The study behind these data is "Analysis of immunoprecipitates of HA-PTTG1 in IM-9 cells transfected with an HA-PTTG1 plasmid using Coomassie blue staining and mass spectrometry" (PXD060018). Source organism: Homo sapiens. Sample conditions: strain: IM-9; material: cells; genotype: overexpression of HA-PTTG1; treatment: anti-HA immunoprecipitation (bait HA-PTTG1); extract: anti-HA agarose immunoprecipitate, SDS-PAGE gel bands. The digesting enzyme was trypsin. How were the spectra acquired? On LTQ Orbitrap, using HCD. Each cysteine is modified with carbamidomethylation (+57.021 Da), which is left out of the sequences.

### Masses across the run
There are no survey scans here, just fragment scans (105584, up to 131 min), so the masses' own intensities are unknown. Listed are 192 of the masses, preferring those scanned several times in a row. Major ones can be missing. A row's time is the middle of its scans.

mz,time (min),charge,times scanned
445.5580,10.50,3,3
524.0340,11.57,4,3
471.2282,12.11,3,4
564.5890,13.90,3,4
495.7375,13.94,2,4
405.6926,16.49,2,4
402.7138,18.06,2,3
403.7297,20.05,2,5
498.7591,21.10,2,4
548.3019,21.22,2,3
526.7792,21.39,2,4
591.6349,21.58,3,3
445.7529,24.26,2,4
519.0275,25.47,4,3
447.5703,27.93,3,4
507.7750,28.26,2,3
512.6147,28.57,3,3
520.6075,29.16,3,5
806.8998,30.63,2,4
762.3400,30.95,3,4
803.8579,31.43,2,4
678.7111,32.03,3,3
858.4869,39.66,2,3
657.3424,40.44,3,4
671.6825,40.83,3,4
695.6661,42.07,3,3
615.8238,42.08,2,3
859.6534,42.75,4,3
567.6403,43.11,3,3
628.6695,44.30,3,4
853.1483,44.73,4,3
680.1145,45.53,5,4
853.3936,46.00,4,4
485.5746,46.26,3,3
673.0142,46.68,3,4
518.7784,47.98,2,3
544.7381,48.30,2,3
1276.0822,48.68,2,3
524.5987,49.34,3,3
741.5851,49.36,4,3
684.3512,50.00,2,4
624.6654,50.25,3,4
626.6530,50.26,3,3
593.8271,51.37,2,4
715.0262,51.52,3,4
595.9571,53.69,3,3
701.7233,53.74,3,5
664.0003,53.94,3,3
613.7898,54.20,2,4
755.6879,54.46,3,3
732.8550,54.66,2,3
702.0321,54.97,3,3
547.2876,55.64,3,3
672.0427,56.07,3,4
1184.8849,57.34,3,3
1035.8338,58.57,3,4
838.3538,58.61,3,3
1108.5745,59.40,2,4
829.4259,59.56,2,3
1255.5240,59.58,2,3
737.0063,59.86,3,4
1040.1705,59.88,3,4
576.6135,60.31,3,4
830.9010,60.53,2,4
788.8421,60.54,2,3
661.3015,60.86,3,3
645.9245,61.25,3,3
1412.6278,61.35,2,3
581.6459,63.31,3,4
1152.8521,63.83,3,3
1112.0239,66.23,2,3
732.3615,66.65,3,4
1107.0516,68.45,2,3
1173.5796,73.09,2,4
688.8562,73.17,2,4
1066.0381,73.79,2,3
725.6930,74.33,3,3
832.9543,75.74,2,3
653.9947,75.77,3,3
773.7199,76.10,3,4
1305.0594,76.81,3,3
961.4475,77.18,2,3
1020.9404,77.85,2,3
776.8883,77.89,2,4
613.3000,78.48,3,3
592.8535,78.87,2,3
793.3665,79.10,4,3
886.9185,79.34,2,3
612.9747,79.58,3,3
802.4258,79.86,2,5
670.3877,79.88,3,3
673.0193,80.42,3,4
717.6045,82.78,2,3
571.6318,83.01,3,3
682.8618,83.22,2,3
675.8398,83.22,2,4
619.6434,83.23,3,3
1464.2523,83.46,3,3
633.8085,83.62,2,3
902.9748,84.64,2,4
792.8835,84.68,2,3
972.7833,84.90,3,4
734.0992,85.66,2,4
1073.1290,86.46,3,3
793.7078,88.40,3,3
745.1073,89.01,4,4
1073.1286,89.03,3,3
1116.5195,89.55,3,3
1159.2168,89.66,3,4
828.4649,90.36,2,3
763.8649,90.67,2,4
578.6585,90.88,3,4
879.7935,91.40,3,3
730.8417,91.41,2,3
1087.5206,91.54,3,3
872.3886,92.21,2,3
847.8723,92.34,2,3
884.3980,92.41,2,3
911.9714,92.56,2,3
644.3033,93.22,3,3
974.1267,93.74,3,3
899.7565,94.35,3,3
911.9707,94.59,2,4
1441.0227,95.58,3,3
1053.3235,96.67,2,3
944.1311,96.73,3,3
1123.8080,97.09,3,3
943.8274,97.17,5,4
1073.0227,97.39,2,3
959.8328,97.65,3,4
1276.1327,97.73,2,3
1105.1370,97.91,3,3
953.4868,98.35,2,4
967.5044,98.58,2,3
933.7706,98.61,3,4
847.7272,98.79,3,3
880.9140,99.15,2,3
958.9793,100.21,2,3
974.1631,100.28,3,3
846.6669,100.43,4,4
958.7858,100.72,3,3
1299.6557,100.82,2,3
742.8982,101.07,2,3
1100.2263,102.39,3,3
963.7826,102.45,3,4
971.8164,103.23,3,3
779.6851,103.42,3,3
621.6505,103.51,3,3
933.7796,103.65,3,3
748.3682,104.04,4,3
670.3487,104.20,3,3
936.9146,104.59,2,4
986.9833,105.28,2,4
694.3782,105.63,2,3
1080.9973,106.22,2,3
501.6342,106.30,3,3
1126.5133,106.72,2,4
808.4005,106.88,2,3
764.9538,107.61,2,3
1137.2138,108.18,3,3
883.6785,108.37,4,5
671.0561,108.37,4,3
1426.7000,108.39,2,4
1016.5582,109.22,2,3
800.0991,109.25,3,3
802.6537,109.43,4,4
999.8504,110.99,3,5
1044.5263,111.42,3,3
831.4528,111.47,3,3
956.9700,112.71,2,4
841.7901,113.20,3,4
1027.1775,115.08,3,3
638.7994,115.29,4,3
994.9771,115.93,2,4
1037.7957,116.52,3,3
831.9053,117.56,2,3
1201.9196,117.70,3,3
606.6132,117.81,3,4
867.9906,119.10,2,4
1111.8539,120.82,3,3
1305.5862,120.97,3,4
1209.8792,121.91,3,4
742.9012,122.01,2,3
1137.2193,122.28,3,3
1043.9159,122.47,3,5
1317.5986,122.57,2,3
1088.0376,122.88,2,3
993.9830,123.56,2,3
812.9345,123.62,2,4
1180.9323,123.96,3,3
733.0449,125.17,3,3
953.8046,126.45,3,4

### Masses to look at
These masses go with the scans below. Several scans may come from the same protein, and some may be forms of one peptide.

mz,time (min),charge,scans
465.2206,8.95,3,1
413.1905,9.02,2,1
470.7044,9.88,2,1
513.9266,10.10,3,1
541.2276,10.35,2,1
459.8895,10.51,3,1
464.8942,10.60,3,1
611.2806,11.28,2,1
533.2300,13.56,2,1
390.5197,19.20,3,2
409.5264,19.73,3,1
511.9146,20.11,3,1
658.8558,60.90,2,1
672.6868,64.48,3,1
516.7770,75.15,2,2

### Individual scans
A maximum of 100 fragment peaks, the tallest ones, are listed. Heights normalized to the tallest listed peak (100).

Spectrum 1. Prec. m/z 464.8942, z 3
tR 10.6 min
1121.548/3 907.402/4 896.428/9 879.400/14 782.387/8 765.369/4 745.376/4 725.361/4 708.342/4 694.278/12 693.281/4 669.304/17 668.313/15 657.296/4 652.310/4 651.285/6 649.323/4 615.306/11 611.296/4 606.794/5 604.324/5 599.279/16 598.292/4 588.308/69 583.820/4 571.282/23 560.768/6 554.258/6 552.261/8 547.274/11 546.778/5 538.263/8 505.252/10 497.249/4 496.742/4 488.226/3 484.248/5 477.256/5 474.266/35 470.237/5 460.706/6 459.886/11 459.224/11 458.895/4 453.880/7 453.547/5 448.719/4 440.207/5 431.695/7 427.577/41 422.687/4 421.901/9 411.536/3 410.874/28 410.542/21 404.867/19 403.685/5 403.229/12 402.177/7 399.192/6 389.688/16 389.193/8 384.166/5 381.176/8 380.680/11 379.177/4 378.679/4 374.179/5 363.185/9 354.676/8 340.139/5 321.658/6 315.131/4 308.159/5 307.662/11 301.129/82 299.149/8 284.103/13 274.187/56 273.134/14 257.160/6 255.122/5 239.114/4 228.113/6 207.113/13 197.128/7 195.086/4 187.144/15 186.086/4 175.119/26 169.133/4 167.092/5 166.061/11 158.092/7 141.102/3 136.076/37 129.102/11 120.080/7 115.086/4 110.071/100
Peptide: YHT(-h2o)INGHNAEVR
Reliability: 0.80
Assigned peaks:
110.07,immonium H
136.08,immonium Y
158.09,y1-NH3
167.09,internal-GH-CO
169.13,internal-T(-h2o)I-CO
175.12,y1
186.09,internal-NA
195.09,internal-GH
197.13,internal-T(-h2o)I
257.16,y2-NH3
273.13,a2
274.19,y2
301.13,b2
315.13,internal-NAE
354.68,y6-NH3++
363.19,y6++
384.17,b3
403.23,y3
410.54,y11+++
410.87,y11+++ isotope
440.21,y8-NH3++
448.72,y8++
458.90,prec-H2O+++
459.22,prec-NH3+++
474.27,y4
497.25,b4
538.26,y10-NH3++
546.78,y10++
571.28,y5-NH3
588.31,y5
606.79,y11-NH3++
611.30,b5
615.31,y11++
651.29,b6-NH3
668.31,b6
708.34,y6-NH3
725.36,y6
782.39,y7
879.40,y8-NH3
896.43,y8

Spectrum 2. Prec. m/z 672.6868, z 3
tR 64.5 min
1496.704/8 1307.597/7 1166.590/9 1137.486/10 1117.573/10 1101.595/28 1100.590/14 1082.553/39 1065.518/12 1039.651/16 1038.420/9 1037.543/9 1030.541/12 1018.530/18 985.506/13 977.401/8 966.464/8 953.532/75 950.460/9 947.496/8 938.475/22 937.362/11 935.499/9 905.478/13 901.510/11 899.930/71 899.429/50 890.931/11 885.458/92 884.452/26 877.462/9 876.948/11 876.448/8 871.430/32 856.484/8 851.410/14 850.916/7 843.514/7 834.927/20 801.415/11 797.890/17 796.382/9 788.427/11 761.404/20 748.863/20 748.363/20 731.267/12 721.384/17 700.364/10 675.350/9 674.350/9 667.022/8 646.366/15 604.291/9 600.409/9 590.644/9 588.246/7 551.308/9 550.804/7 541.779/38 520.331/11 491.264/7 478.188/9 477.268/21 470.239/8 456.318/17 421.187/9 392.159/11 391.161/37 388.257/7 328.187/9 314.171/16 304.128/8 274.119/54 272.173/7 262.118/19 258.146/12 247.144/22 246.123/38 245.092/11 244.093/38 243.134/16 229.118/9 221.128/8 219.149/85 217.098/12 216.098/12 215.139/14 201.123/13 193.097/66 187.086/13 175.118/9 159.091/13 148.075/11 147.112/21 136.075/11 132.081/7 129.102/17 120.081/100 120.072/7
Peptide: FVTFDDHDPVDKIVLQK
Reliability: 0.99
Assigned peaks:
120.08,immonium F
129.10,y1-H2O
147.11,y1
219.15,a2
247.14,b2
258.15,y2-NH3
388.26,y3
520.33,y9++
590.64,y15+++
600.41,y5
646.37,y11++
667.02,prec-NH3+++
761.40,y13++
834.93,y14++
843.51,y7
871.43,b15++
876.45,y15-H2O++
876.95,y15-NH3++
885.46,y15++
977.40,b8
1039.65,y9

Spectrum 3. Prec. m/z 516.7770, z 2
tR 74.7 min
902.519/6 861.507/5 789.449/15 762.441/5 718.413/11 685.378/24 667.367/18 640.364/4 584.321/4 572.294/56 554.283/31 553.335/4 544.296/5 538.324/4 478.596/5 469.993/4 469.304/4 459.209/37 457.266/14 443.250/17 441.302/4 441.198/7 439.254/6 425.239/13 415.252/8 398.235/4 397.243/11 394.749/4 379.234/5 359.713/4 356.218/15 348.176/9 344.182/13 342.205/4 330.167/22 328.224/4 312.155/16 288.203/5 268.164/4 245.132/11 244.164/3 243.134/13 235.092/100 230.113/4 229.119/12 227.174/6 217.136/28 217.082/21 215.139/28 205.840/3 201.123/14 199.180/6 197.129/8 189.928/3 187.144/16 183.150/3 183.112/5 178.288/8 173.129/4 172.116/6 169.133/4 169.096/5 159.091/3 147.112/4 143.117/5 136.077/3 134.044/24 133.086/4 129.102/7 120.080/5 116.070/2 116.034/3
Peptide: IDTIEIITD
Reliability: 0.99
Assigned peaks:
116.03,y1-H2O
134.04,y1
187.14,internal-TI-CO
197.13,internal-TI-H2O
199.18,internal-II-CO
201.12,a2
215.14,internal-TI
217.08,y2-H2O
227.17,internal-II
229.12,b2
235.09,y2
243.13,internal-IE
312.16,b3-H2O
328.22,internal-IIT
330.17,b3
344.18,internal-TIE
348.18,y3
356.22,internal-IEI
425.24,b4-H2O
443.25,b4
457.27,internal-TIEI
459.21,internal-DTIE
469.30,internal-IEII
544.30,a5
554.28,b5-H2O
572.29,b5
667.37,b6-H2O
685.38,b6

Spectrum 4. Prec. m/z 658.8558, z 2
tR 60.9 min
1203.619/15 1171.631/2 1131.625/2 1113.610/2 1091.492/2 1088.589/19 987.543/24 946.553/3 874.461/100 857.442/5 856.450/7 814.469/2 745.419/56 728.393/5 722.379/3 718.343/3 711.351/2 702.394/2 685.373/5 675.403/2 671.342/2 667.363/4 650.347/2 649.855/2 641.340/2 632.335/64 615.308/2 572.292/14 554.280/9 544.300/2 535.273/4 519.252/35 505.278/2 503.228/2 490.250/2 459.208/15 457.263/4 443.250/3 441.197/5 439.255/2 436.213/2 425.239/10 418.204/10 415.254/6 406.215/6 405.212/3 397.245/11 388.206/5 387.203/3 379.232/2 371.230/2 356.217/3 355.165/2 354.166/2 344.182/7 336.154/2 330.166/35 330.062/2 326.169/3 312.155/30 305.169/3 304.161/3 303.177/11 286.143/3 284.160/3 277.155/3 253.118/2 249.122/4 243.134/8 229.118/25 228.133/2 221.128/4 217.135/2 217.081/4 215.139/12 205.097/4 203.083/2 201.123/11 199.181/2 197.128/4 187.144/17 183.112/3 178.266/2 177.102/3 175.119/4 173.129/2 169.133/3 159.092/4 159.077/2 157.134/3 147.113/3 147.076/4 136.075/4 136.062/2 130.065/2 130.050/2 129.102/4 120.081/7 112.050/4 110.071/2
Compared with scan 3, this peptide measures about 284.16 Da heavier. Recurring here: scan 3's b2, b3, b4, b5 and b6. Shifted by that mass: scan 3's y1 to 418.20 (y3 here), y2 to 519.25 (y4 here), y3 to 632.34 (y5 here).
Peptide: IDTIEIITDRQ
Reliability: 0.99
Assigned peaks:
130.05,y1-NH3
147.08,y1
187.14,internal-TI-CO
197.13,internal-TI-H2O
201.12,a2
215.14,internal-TI
217.08,internal-DT
229.12,b2
243.13,internal-IE
303.18,y2
312.16,b3-H2O
326.17,internal-TIE-H2O
330.17,b3
344.18,internal-TIE
356.22,internal-IEI
415.25,a4
418.20,y3
425.24,b4-H2O
443.25,b4
457.26,internal-TIEI
459.21,internal-DTIE
519.25,y4
544.30,a5
554.28,b5-H2O
572.29,b5
615.31,y5-NH3
632.34,y5
649.86,prec-H2O++
650.35,prec-NH3++
667.36,b6-H2O
685.37,b6
728.39,y6-NH3
745.42,y6
856.45,y7-H2O
857.44,y7-NH3
874.46,y7
987.54,y8
1088.59,y9
1203.62,y10

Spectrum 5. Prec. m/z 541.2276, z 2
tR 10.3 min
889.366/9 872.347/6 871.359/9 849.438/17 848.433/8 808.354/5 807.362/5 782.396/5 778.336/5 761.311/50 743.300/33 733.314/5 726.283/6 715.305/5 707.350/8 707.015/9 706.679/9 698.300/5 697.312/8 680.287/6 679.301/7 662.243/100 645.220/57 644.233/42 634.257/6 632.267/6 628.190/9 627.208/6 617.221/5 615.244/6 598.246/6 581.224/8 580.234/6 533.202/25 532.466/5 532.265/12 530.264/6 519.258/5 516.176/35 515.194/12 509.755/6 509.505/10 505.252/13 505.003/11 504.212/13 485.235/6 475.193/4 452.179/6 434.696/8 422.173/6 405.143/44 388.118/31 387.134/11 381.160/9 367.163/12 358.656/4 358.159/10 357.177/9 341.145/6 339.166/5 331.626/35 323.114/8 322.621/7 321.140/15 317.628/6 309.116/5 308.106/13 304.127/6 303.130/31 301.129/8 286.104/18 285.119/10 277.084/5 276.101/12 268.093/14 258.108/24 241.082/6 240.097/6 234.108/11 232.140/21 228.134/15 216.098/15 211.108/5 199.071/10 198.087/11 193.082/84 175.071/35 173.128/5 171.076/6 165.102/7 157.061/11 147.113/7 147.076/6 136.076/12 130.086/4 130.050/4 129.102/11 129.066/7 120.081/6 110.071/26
Peptide: QEM(ox)QEVQSS
Reliability: 0.99
Assigned peaks:
175.07,y2-H2O
193.08,y2
198.09,internal-QS-H2O
216.10,internal-QS
228.13,internal-VQ
240.10,b2-H2O
241.08,b2-NH3
258.11,b2
276.10,internal-M(ox)Q
277.08,internal-EM(ox)
303.13,y3-H2O
321.14,y3
339.17,internal-QEV-H2O
341.15,b3-CH4SO
357.18,internal-QEV
387.13,b3-H2O
388.12,b3-NH3
405.14,b3
485.24,internal-QEVQ
504.21,internal-M(ox)QEV
515.19,b4-H2O
516.18,b4-NH3
533.20,b4
598.25,b5-CH4SO
644.23,b5-H2O
645.22,b5-NH3
662.24,b5
697.31,b6-CH4SO
733.31,a6
743.30,b6-H2O
761.31,b6
871.36,b7-H2O
872.35,b7-NH3
889.37,b7

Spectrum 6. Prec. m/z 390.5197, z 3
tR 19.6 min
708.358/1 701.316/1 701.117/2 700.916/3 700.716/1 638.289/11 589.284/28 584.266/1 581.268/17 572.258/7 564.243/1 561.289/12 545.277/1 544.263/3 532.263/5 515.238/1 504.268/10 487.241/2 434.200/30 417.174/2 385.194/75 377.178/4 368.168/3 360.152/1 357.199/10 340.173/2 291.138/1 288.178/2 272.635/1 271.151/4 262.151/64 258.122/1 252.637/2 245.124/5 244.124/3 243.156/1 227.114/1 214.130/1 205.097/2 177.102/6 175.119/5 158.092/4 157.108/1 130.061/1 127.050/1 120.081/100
Peptide: RGGNFGFGDSR
Reliability: 0.99
Assigned peaks:
120.08,immonium F
157.11,y1-H2O
158.09,y1-NH3
175.12,y1
177.10,internal-FG-CO
205.10,internal-FG
214.13,b2
243.16,a3
245.12,y2-NH3
258.12,b5-NH3++
262.15,y2
271.15,b3
291.14,y5++
357.20,a4
360.15,y3-NH3
368.17,b4-NH3
377.18,y3
385.19,b4
417.17,y4-NH3
434.20,y4
504.27,a5
515.24,b5-NH3
532.26,b5
561.29,a6
564.24,y5-NH3
572.26,b6-NH3
581.27,y5
589.28,b6
638.29,y6

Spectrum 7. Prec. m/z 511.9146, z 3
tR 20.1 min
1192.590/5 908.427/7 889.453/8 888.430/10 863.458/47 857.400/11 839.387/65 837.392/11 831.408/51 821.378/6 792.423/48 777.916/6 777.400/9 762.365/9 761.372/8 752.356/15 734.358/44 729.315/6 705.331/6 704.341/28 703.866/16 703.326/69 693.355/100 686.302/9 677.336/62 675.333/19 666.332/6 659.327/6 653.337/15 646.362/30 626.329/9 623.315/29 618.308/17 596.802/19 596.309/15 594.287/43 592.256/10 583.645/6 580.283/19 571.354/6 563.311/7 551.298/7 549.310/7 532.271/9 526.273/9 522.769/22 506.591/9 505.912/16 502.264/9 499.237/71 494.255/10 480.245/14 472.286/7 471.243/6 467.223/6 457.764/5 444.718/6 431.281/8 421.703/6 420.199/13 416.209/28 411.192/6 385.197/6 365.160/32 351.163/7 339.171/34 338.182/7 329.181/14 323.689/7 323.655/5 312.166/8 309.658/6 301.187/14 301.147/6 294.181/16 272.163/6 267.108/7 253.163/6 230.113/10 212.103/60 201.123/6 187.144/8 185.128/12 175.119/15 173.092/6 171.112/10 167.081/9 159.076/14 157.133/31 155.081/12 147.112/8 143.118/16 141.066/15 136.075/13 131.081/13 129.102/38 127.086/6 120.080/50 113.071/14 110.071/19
Peptide: RGGGGNFGPGPGSNFR
Reliability: 0.99
Assigned peaks:
120.08,immonium F
175.12,y1
212.10,internal-GPG
323.66,b7++
339.17,y6++
385.20,b5
416.21,y8++
420.20,b10-H2O++
444.72,y9++
471.24,a6
499.24,b6
505.91,prec-H2O+++
580.28,y5
659.33,y6-H2O
675.33,a8
677.34,y6
686.30,b8-NH3
703.33,b8
734.36,y7
831.41,y8
839.39,b10-H2O
857.40,b10
888.43,y9

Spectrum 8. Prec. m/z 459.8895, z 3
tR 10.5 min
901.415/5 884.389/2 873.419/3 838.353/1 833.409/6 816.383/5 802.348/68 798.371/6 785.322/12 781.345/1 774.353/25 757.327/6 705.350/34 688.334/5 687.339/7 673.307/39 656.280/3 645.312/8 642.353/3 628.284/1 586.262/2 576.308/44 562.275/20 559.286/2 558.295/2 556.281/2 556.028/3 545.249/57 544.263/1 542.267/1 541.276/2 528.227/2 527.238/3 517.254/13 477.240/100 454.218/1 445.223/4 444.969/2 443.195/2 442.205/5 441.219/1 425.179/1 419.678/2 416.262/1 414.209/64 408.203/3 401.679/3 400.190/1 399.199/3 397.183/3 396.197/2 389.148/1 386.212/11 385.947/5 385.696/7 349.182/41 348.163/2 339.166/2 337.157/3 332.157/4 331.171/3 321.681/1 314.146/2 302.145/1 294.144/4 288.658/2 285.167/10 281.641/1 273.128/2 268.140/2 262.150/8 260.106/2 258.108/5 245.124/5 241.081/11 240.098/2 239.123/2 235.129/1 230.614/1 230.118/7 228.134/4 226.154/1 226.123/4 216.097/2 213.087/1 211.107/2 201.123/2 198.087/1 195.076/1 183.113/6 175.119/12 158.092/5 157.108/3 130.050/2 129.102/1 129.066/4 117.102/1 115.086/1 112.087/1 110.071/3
Peptide: RQEMQEVQSSR
Reliability: 0.99
Assigned peaks:
112.09,immonium R-NH3
157.11,y1-H2O
158.09,y1-NH3
175.12,y1
198.09,internal-QS-H2O
216.10,internal-QS
228.13,internal-VQ
230.12,y4-H2O++
230.61,y4-NH3++
239.12,y4++
240.10,internal-QE-H2O
245.12,y2-NH3
258.11,internal-QE
260.11,internal-MQ
262.15,y2
268.14,b2-NH3
273.13,b4++
285.17,b2
288.66,y5++
331.17,y3-H2O
332.16,y3-NH3
337.16,b5++
349.18,y3
386.21,a3
389.15,internal-QEM
396.20,b3-H2O
397.18,b3-NH3
401.68,b6++
408.20,y7-H2O++
414.21,b3
442.21,b7-H2O++
454.22,prec-NH3+++
477.24,y4
517.25,a4
527.24,b4-H2O
528.23,b4-NH3
545.25,b4
558.30,y5-H2O
559.29,y5-NH3
576.31,y5
645.31,a5
656.28,b5-NH3
673.31,b5
687.34,y6-H2O
705.35,y6
774.35,a6
785.32,b6-NH3
802.35,b6
816.38,y7-NH3
833.41,y7
873.42,a7
884.39,b7-NH3
901.42,b7

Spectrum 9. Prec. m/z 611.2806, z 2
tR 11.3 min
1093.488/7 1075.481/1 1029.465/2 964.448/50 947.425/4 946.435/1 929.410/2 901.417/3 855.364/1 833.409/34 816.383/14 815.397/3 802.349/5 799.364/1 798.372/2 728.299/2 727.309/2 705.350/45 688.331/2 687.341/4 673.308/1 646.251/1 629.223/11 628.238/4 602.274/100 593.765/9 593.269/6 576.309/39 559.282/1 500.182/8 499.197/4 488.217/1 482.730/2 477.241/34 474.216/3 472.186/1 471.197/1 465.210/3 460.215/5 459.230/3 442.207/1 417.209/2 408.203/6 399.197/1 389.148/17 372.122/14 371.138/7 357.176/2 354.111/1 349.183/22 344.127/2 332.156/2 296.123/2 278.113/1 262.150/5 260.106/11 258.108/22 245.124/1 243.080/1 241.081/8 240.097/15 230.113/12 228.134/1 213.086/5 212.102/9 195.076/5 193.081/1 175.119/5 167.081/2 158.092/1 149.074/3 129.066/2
Against scan 8, the neutral mass is about 156.10 Da lighter. Shared peaks include scan 8's y1, y2, y3, y4, y5, y6 and y7. Moved by the same mass: that scan's b3 to 258.11 (b2 here), b4 to 389.15 (b3 here), b6 to 646.25 (b5 here).
Peptide: QEMQEVQSSR
Reliability: 0.99
Assigned peaks:
158.09,y1-NH3
175.12,y1
228.13,internal-VQ
230.11,a2
240.10,b2-H2O
241.08,b2-NH3
245.12,y2-NH3
258.11,b2
260.11,internal-MQ
262.15,y2
332.16,y3-NH3
349.18,y3
357.18,internal-QEV
371.14,b3-H2O
372.12,b3-NH3
389.15,b3
408.20,y7-H2O++
417.21,y7++
459.23,y4-H2O
460.22,y4-NH3
474.22,y8-NH3++
477.24,y4
482.73,y8++
488.22,internal-MQEV
499.20,b4-H2O
500.18,b4-NH3
559.28,y5-NH3
576.31,y5
602.27,prec-H2O++
628.24,b5-H2O
629.22,b5-NH3
646.25,b5
687.34,y6-H2O
688.33,y6-NH3
705.35,y6
727.31,b6-H2O
815.40,y7-H2O
816.38,y7-NH3
833.41,y7
855.36,b7-H2O
946.44,y8-H2O
947.43,y8-NH3
964.45,y8
1075.48,y9-H2O
1093.49,y9

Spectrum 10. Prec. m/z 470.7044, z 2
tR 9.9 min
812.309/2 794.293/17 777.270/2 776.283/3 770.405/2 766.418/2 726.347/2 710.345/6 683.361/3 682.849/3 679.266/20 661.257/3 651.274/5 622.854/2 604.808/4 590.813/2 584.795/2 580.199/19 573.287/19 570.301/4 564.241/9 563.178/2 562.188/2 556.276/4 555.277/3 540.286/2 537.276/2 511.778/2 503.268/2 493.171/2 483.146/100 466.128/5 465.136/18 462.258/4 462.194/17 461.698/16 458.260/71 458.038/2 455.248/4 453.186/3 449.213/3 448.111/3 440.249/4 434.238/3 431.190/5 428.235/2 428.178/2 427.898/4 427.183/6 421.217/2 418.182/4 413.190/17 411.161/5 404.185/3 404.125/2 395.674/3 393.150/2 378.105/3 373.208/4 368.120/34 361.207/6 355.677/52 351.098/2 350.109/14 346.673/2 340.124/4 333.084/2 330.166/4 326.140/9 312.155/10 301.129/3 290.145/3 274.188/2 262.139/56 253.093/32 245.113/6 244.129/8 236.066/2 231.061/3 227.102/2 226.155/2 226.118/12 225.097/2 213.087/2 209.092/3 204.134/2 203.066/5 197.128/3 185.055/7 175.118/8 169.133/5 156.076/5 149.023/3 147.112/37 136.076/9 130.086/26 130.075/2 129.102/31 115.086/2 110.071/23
Peptide: DDHDPVDK
Reliability: 0.99
Assigned peaks:
110.07,immonium H
129.10,y1-H2O
130.09,y1-NH3
147.11,y1
169.13,internal-PV-CO
197.13,internal-PV
203.07,a2
213.09,internal-DP
225.10,internal-DH-CO
231.06,b2
244.13,y2-H2O
245.11,y2-NH3
253.09,internal-DH
262.14,y2
312.16,internal-DPV
340.12,a3
346.67,y6-H2O++
350.11,b3-H2O
355.68,y6++
361.21,y3
368.12,b3
404.19,y7-H2O++
413.19,y7++
427.18,internal-DPVD
440.25,y4-H2O
449.21,internal-HDPV
458.26,y4
461.70,prec-H2O++
462.19,prec-NH3++
465.14,b4-H2O
483.15,b4
555.28,y5-H2O
562.19,b5-H2O
573.29,y5
580.20,b5
651.27,a6
661.26,b6-H2O
679.27,b6
710.35,y6
776.28,b7-H2O
794.29,b7

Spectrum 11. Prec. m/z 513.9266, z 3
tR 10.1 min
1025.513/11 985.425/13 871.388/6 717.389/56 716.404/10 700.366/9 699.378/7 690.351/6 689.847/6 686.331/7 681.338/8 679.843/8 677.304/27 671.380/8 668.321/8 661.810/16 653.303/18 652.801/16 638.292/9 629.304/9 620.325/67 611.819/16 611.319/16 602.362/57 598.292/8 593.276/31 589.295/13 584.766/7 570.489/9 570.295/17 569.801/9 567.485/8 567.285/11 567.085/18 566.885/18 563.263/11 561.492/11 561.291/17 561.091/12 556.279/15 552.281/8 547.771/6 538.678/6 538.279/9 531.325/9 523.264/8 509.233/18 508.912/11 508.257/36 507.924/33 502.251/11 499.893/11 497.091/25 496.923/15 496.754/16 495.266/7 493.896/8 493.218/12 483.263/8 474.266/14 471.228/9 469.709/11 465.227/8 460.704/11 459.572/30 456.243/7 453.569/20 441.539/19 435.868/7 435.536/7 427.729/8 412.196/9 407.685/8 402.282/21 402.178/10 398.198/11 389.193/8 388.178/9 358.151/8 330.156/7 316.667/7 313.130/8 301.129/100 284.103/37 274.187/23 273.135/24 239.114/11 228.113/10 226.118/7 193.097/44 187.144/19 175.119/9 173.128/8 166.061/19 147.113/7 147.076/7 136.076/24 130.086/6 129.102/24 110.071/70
Peptide: YHTINGHN(deam)AEVRK
Reliability: 0.99
Assigned peaks:
110.07,immonium H
129.10,y1-H2O
130.09,y1-NH3
136.08,immonium Y
147.11,y1
239.11,internal-HT
273.14,a2
301.13,b2
402.18,b3
402.28,y3
412.20,b7++
427.73,y7++
456.24,y8++
459.57,y12+++
460.70,b8-H2O++
469.71,b8++
507.92,prec-H2O+++
508.26,prec-H2O+++ isotope
531.33,y4
561.29,y10-NH3++
569.80,y10++
602.36,y5
611.32,y11-H2O++
611.82,y11-NH3++
620.33,y11++
629.30,b5
668.32,b6-H2O
679.84,y12-H2O++
686.33,b6
699.38,y6-H2O
700.37,y6-NH3
717.39,y6
1025.51,y9

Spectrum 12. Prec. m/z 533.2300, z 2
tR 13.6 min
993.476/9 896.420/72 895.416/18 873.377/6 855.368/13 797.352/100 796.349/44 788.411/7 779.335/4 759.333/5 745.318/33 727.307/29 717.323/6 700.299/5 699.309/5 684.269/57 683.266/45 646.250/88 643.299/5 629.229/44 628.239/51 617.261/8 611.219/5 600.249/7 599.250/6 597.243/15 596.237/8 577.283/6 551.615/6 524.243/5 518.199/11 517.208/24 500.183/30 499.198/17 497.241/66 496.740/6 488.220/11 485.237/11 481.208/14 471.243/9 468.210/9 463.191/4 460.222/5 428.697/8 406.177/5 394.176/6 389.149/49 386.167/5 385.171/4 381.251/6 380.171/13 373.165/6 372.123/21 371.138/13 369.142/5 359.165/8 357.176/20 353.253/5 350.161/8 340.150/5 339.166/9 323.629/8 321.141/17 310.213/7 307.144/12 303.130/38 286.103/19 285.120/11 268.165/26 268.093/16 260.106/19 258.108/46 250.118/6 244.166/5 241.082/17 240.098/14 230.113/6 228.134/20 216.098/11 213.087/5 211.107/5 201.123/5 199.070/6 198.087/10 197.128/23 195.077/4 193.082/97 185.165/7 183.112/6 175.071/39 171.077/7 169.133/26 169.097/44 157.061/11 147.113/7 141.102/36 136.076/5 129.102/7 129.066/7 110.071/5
Compared with scan 5, the neutral mass is about 16.00 Da lighter. Recurring here: that scan's b2, y2 and y3. Shifted by that mass: that scan's b3 to 389.15, b4 to 517.21, b5 to 646.25, b6 to 745.32, b7 to 873.38.
Peptide: QEMQEVQSS
Reliability: 0.99
Assigned peaks:
175.07,y2-H2O
193.08,y2
230.11,a2
240.10,b2-H2O
241.08,b2-NH3
258.11,b2
303.13,y3-H2O
321.14,y3
339.17,internal-QEV-H2O
357.18,internal-QEV
371.14,b3-H2O
372.12,b3-NH3
389.15,b3
485.24,internal-QEVQ
488.22,internal-MQEV
499.20,b4-H2O
500.18,b4-NH3
517.21,b4
628.24,b5-H2O
629.23,b5-NH3
646.25,b5
717.32,a6
727.31,b6-H2O
745.32,b6
855.37,b7-H2O
873.38,b7

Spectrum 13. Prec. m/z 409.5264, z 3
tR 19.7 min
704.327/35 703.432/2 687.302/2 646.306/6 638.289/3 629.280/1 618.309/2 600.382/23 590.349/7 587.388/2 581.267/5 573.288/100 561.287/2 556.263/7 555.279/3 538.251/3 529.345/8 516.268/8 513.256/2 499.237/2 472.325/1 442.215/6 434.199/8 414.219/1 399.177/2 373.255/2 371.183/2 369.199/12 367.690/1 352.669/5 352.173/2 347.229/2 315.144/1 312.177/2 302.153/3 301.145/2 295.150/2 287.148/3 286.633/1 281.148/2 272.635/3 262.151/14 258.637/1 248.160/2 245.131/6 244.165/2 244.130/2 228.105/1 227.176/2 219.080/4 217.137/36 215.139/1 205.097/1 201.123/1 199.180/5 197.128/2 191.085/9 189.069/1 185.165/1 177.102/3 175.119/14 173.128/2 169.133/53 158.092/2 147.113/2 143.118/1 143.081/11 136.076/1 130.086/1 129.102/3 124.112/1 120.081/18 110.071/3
Relative to scan 6, the neutral mass is about 57.02 Da heavier. Shared peaks include scan 6's y1, y2, y4, y5 and y6. Moved by the same mass: scan 6's b4 to 442.22 (b5 here), b6 to 646.31 (b7 here).
Peptide: GRGGNFGFGDSR
Reliability: 0.99
Assigned peaks:
120.08,immonium F
158.09,y1-NH3
175.12,y1
262.15,y2
286.63,b6-NH3++
315.14,b7-NH3++
414.22,a5
434.20,y4
442.22,b5
581.27,y5
618.31,a7
629.28,b7-NH3
638.29,y6
646.31,b7

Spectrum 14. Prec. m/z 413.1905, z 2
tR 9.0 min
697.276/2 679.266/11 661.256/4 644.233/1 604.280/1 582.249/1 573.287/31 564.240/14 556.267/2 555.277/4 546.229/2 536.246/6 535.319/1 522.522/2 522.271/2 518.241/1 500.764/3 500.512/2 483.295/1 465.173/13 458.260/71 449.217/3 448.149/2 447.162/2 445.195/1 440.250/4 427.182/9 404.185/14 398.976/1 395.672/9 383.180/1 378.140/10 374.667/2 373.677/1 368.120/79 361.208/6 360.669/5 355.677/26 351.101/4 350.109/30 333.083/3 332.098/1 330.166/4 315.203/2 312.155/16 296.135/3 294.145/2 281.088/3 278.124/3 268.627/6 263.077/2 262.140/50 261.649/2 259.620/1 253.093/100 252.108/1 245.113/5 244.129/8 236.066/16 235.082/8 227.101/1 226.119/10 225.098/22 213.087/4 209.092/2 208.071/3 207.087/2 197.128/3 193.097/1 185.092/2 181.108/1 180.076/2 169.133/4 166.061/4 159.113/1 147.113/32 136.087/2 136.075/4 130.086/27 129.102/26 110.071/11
Compared with scan 10, this peptide measures about 115.03 Da lighter. Shared peaks include that scan's y1, y2, y3, y4, y5 and y6++. Moved by the same mass: that scan's b3 to 253.09 (b2 here), b4 to 368.12 (b3 here), b5 to 465.17 (b4 here), b6 to 564.24 (b5 here), b7 to 679.27 (b6 here).
Peptide: DHDPVDK
Reliability: 0.99
Assigned peaks:
110.07,immonium H
129.10,y1-H2O
130.09,y1-NH3
147.11,y1
169.13,internal-PV-CO
185.09,internal-DP-CO
197.13,internal-PV
213.09,internal-DP
225.10,a2
235.08,b2-H2O
244.13,y2-H2O
245.11,y2-NH3
253.09,b2
262.14,y2
312.16,internal-DPV
350.11,b3-H2O
355.68,y6++
361.21,y3
368.12,b3
404.19,prec-H2O++
427.18,internal-DPVD
440.25,y4-H2O
447.16,b4-H2O
449.22,internal-HDPV
458.26,y4
465.17,b4
536.25,a5
546.23,b5-H2O
555.28,y5-H2O
564.24,b5
573.29,y5
661.26,b6-H2O
679.27,b6

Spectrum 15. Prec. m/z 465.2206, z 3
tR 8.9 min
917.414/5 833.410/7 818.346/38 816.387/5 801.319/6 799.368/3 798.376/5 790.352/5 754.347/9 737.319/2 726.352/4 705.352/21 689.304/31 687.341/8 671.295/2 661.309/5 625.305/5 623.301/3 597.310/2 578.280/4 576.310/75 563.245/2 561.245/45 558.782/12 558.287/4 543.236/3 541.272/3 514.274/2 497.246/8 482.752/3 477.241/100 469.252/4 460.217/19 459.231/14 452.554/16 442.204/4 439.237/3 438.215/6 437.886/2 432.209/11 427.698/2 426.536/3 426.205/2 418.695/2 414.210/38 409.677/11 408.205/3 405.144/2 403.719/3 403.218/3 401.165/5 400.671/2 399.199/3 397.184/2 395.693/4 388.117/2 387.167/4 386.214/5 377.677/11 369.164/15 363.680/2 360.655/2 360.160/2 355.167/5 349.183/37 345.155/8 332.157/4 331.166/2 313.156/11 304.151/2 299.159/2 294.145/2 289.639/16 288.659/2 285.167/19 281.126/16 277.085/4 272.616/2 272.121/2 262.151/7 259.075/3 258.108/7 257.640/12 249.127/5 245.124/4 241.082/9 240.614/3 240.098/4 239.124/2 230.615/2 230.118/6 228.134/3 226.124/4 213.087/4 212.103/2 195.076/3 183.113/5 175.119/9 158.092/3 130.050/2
Against scan 8, the neutral mass is about 15.99 Da heavier. Recurring here: that scan's y2, y3, y4, y4++, y5, y5++, y6 and y7. Shifted by that mass, divided by the ion's charge: scan 8's b4 to 561.25, b4++ to 281.13, b5 to 689.30, b5++ to 345.16, b6 to 818.35.
Peptide: RQEM(ox)QEVQSSR
Reliability: 0.99
Assigned peaks:
158.09,y1-NH3
175.12,y1
228.13,internal-VQ
230.12,y4-H2O++
239.12,y4++
240.10,internal-QE-H2O
245.12,y2-NH3
258.11,internal-QE
259.08,internal-EM(ox)-H2O
262.15,y2
272.12,b4-H2O++
272.62,b4-NH3++
277.09,internal-EM(ox)
281.13,b4++
285.17,b2
288.66,y5++
332.16,y3-NH3
345.16,b5++
349.18,y3
386.21,a3
397.18,b3-NH3
400.67,b6-H2O++
401.17,b6-NH3++
405.14,internal-QEM(ox)
408.21,y7-H2O++
409.68,b6++
414.21,b3
459.23,y4-H2O
460.22,y4-NH3
477.24,y4
497.25,b4-CH4SO
543.24,b4-H2O
561.25,b4
576.31,y5
625.31,b5-CH4SO
661.31,a5
671.30,b5-H2O
687.34,y6-H2O
689.30,b5
705.35,y6
754.35,b6-CH4SO
790.35,a6
801.32,b6-NH3
816.39,y7-NH3
818.35,b6
833.41,y7
917.41,b7

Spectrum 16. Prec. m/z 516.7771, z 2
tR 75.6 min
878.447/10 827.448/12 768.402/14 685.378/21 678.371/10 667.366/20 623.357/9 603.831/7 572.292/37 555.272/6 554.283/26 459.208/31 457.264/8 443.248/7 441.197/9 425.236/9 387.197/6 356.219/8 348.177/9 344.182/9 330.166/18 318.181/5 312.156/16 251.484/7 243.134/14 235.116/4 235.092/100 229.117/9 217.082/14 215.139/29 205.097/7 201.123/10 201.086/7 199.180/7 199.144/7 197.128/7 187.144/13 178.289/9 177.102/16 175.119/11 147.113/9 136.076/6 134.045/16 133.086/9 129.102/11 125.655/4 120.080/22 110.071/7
The same precursor as scan 3. Shared peaks include scan 3's b2, b3, b4, b5, b6, y1, y2 and y3.
Peptide: IDTIEIITD
Reliability: 0.99
Assigned peaks:
134.05,y1
187.14,internal-TI-CO
197.13,internal-TI-H2O
201.12,a2
215.14,internal-TI
217.08,y2-H2O
229.12,b2
235.09,y2
243.13,internal-IE
312.16,b3-H2O
330.17,b3
344.18,internal-TIE
348.18,y3
356.22,internal-IEI
425.24,b4-H2O
443.25,b4
457.26,internal-TIEI
459.21,internal-DTIE
554.28,b5-H2O
572.29,b5
667.37,b6-H2O
685.38,b6

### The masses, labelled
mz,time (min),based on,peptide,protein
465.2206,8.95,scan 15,RQEM(ox)QEVQSSR,HNRNPA2B1
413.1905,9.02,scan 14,DHDPVDK,HNRNPA2B1
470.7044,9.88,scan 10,DDHDPVDK,HNRNPA2B1
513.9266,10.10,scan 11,YHTINGHN(deam)AEVRK,HNRNPA2B1
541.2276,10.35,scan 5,QEM(ox)QEVQSS,HNRNPA2B1
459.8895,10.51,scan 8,RQEMQEVQSSR,HNRNPA2B1
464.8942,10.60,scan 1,YHT(-h2o)INGHNAEVR (uncertain),"HNRNPA2B1, if the peptide is right"
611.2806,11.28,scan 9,QEMQEVQSSR,HNRNPA2B1
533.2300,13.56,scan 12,QEMQEVQSS,HNRNPA2B1
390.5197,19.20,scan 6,RGGNFGFGDSR,HNRNPA2B1
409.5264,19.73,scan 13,GRGGNFGFGDSR,HNRNPA2B1
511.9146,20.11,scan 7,RGGGGNFGPGPGSNFR,HNRNPA2B1
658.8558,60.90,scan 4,IDTIEIITDRQ,HNRNPA2B1
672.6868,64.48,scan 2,FVTFDDHDPVDKIVLQK,HNRNPA2B1
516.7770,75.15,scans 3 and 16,IDTIEIITD,HNRNPA2B1

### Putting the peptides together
- Scans 2, 3, 4, 5, 6, 7, 8, 9, 10, 11, 12, 13, 14, 15 and 16: 12 peptides of Heterogeneous nuclear ribonucleoproteins A2/B1 (HNRNPA2B1, P22626). These scans cover residues 138-148, 157-186, 190-200 and 202-228 of its 353 residues. Scan 1 may belong here too.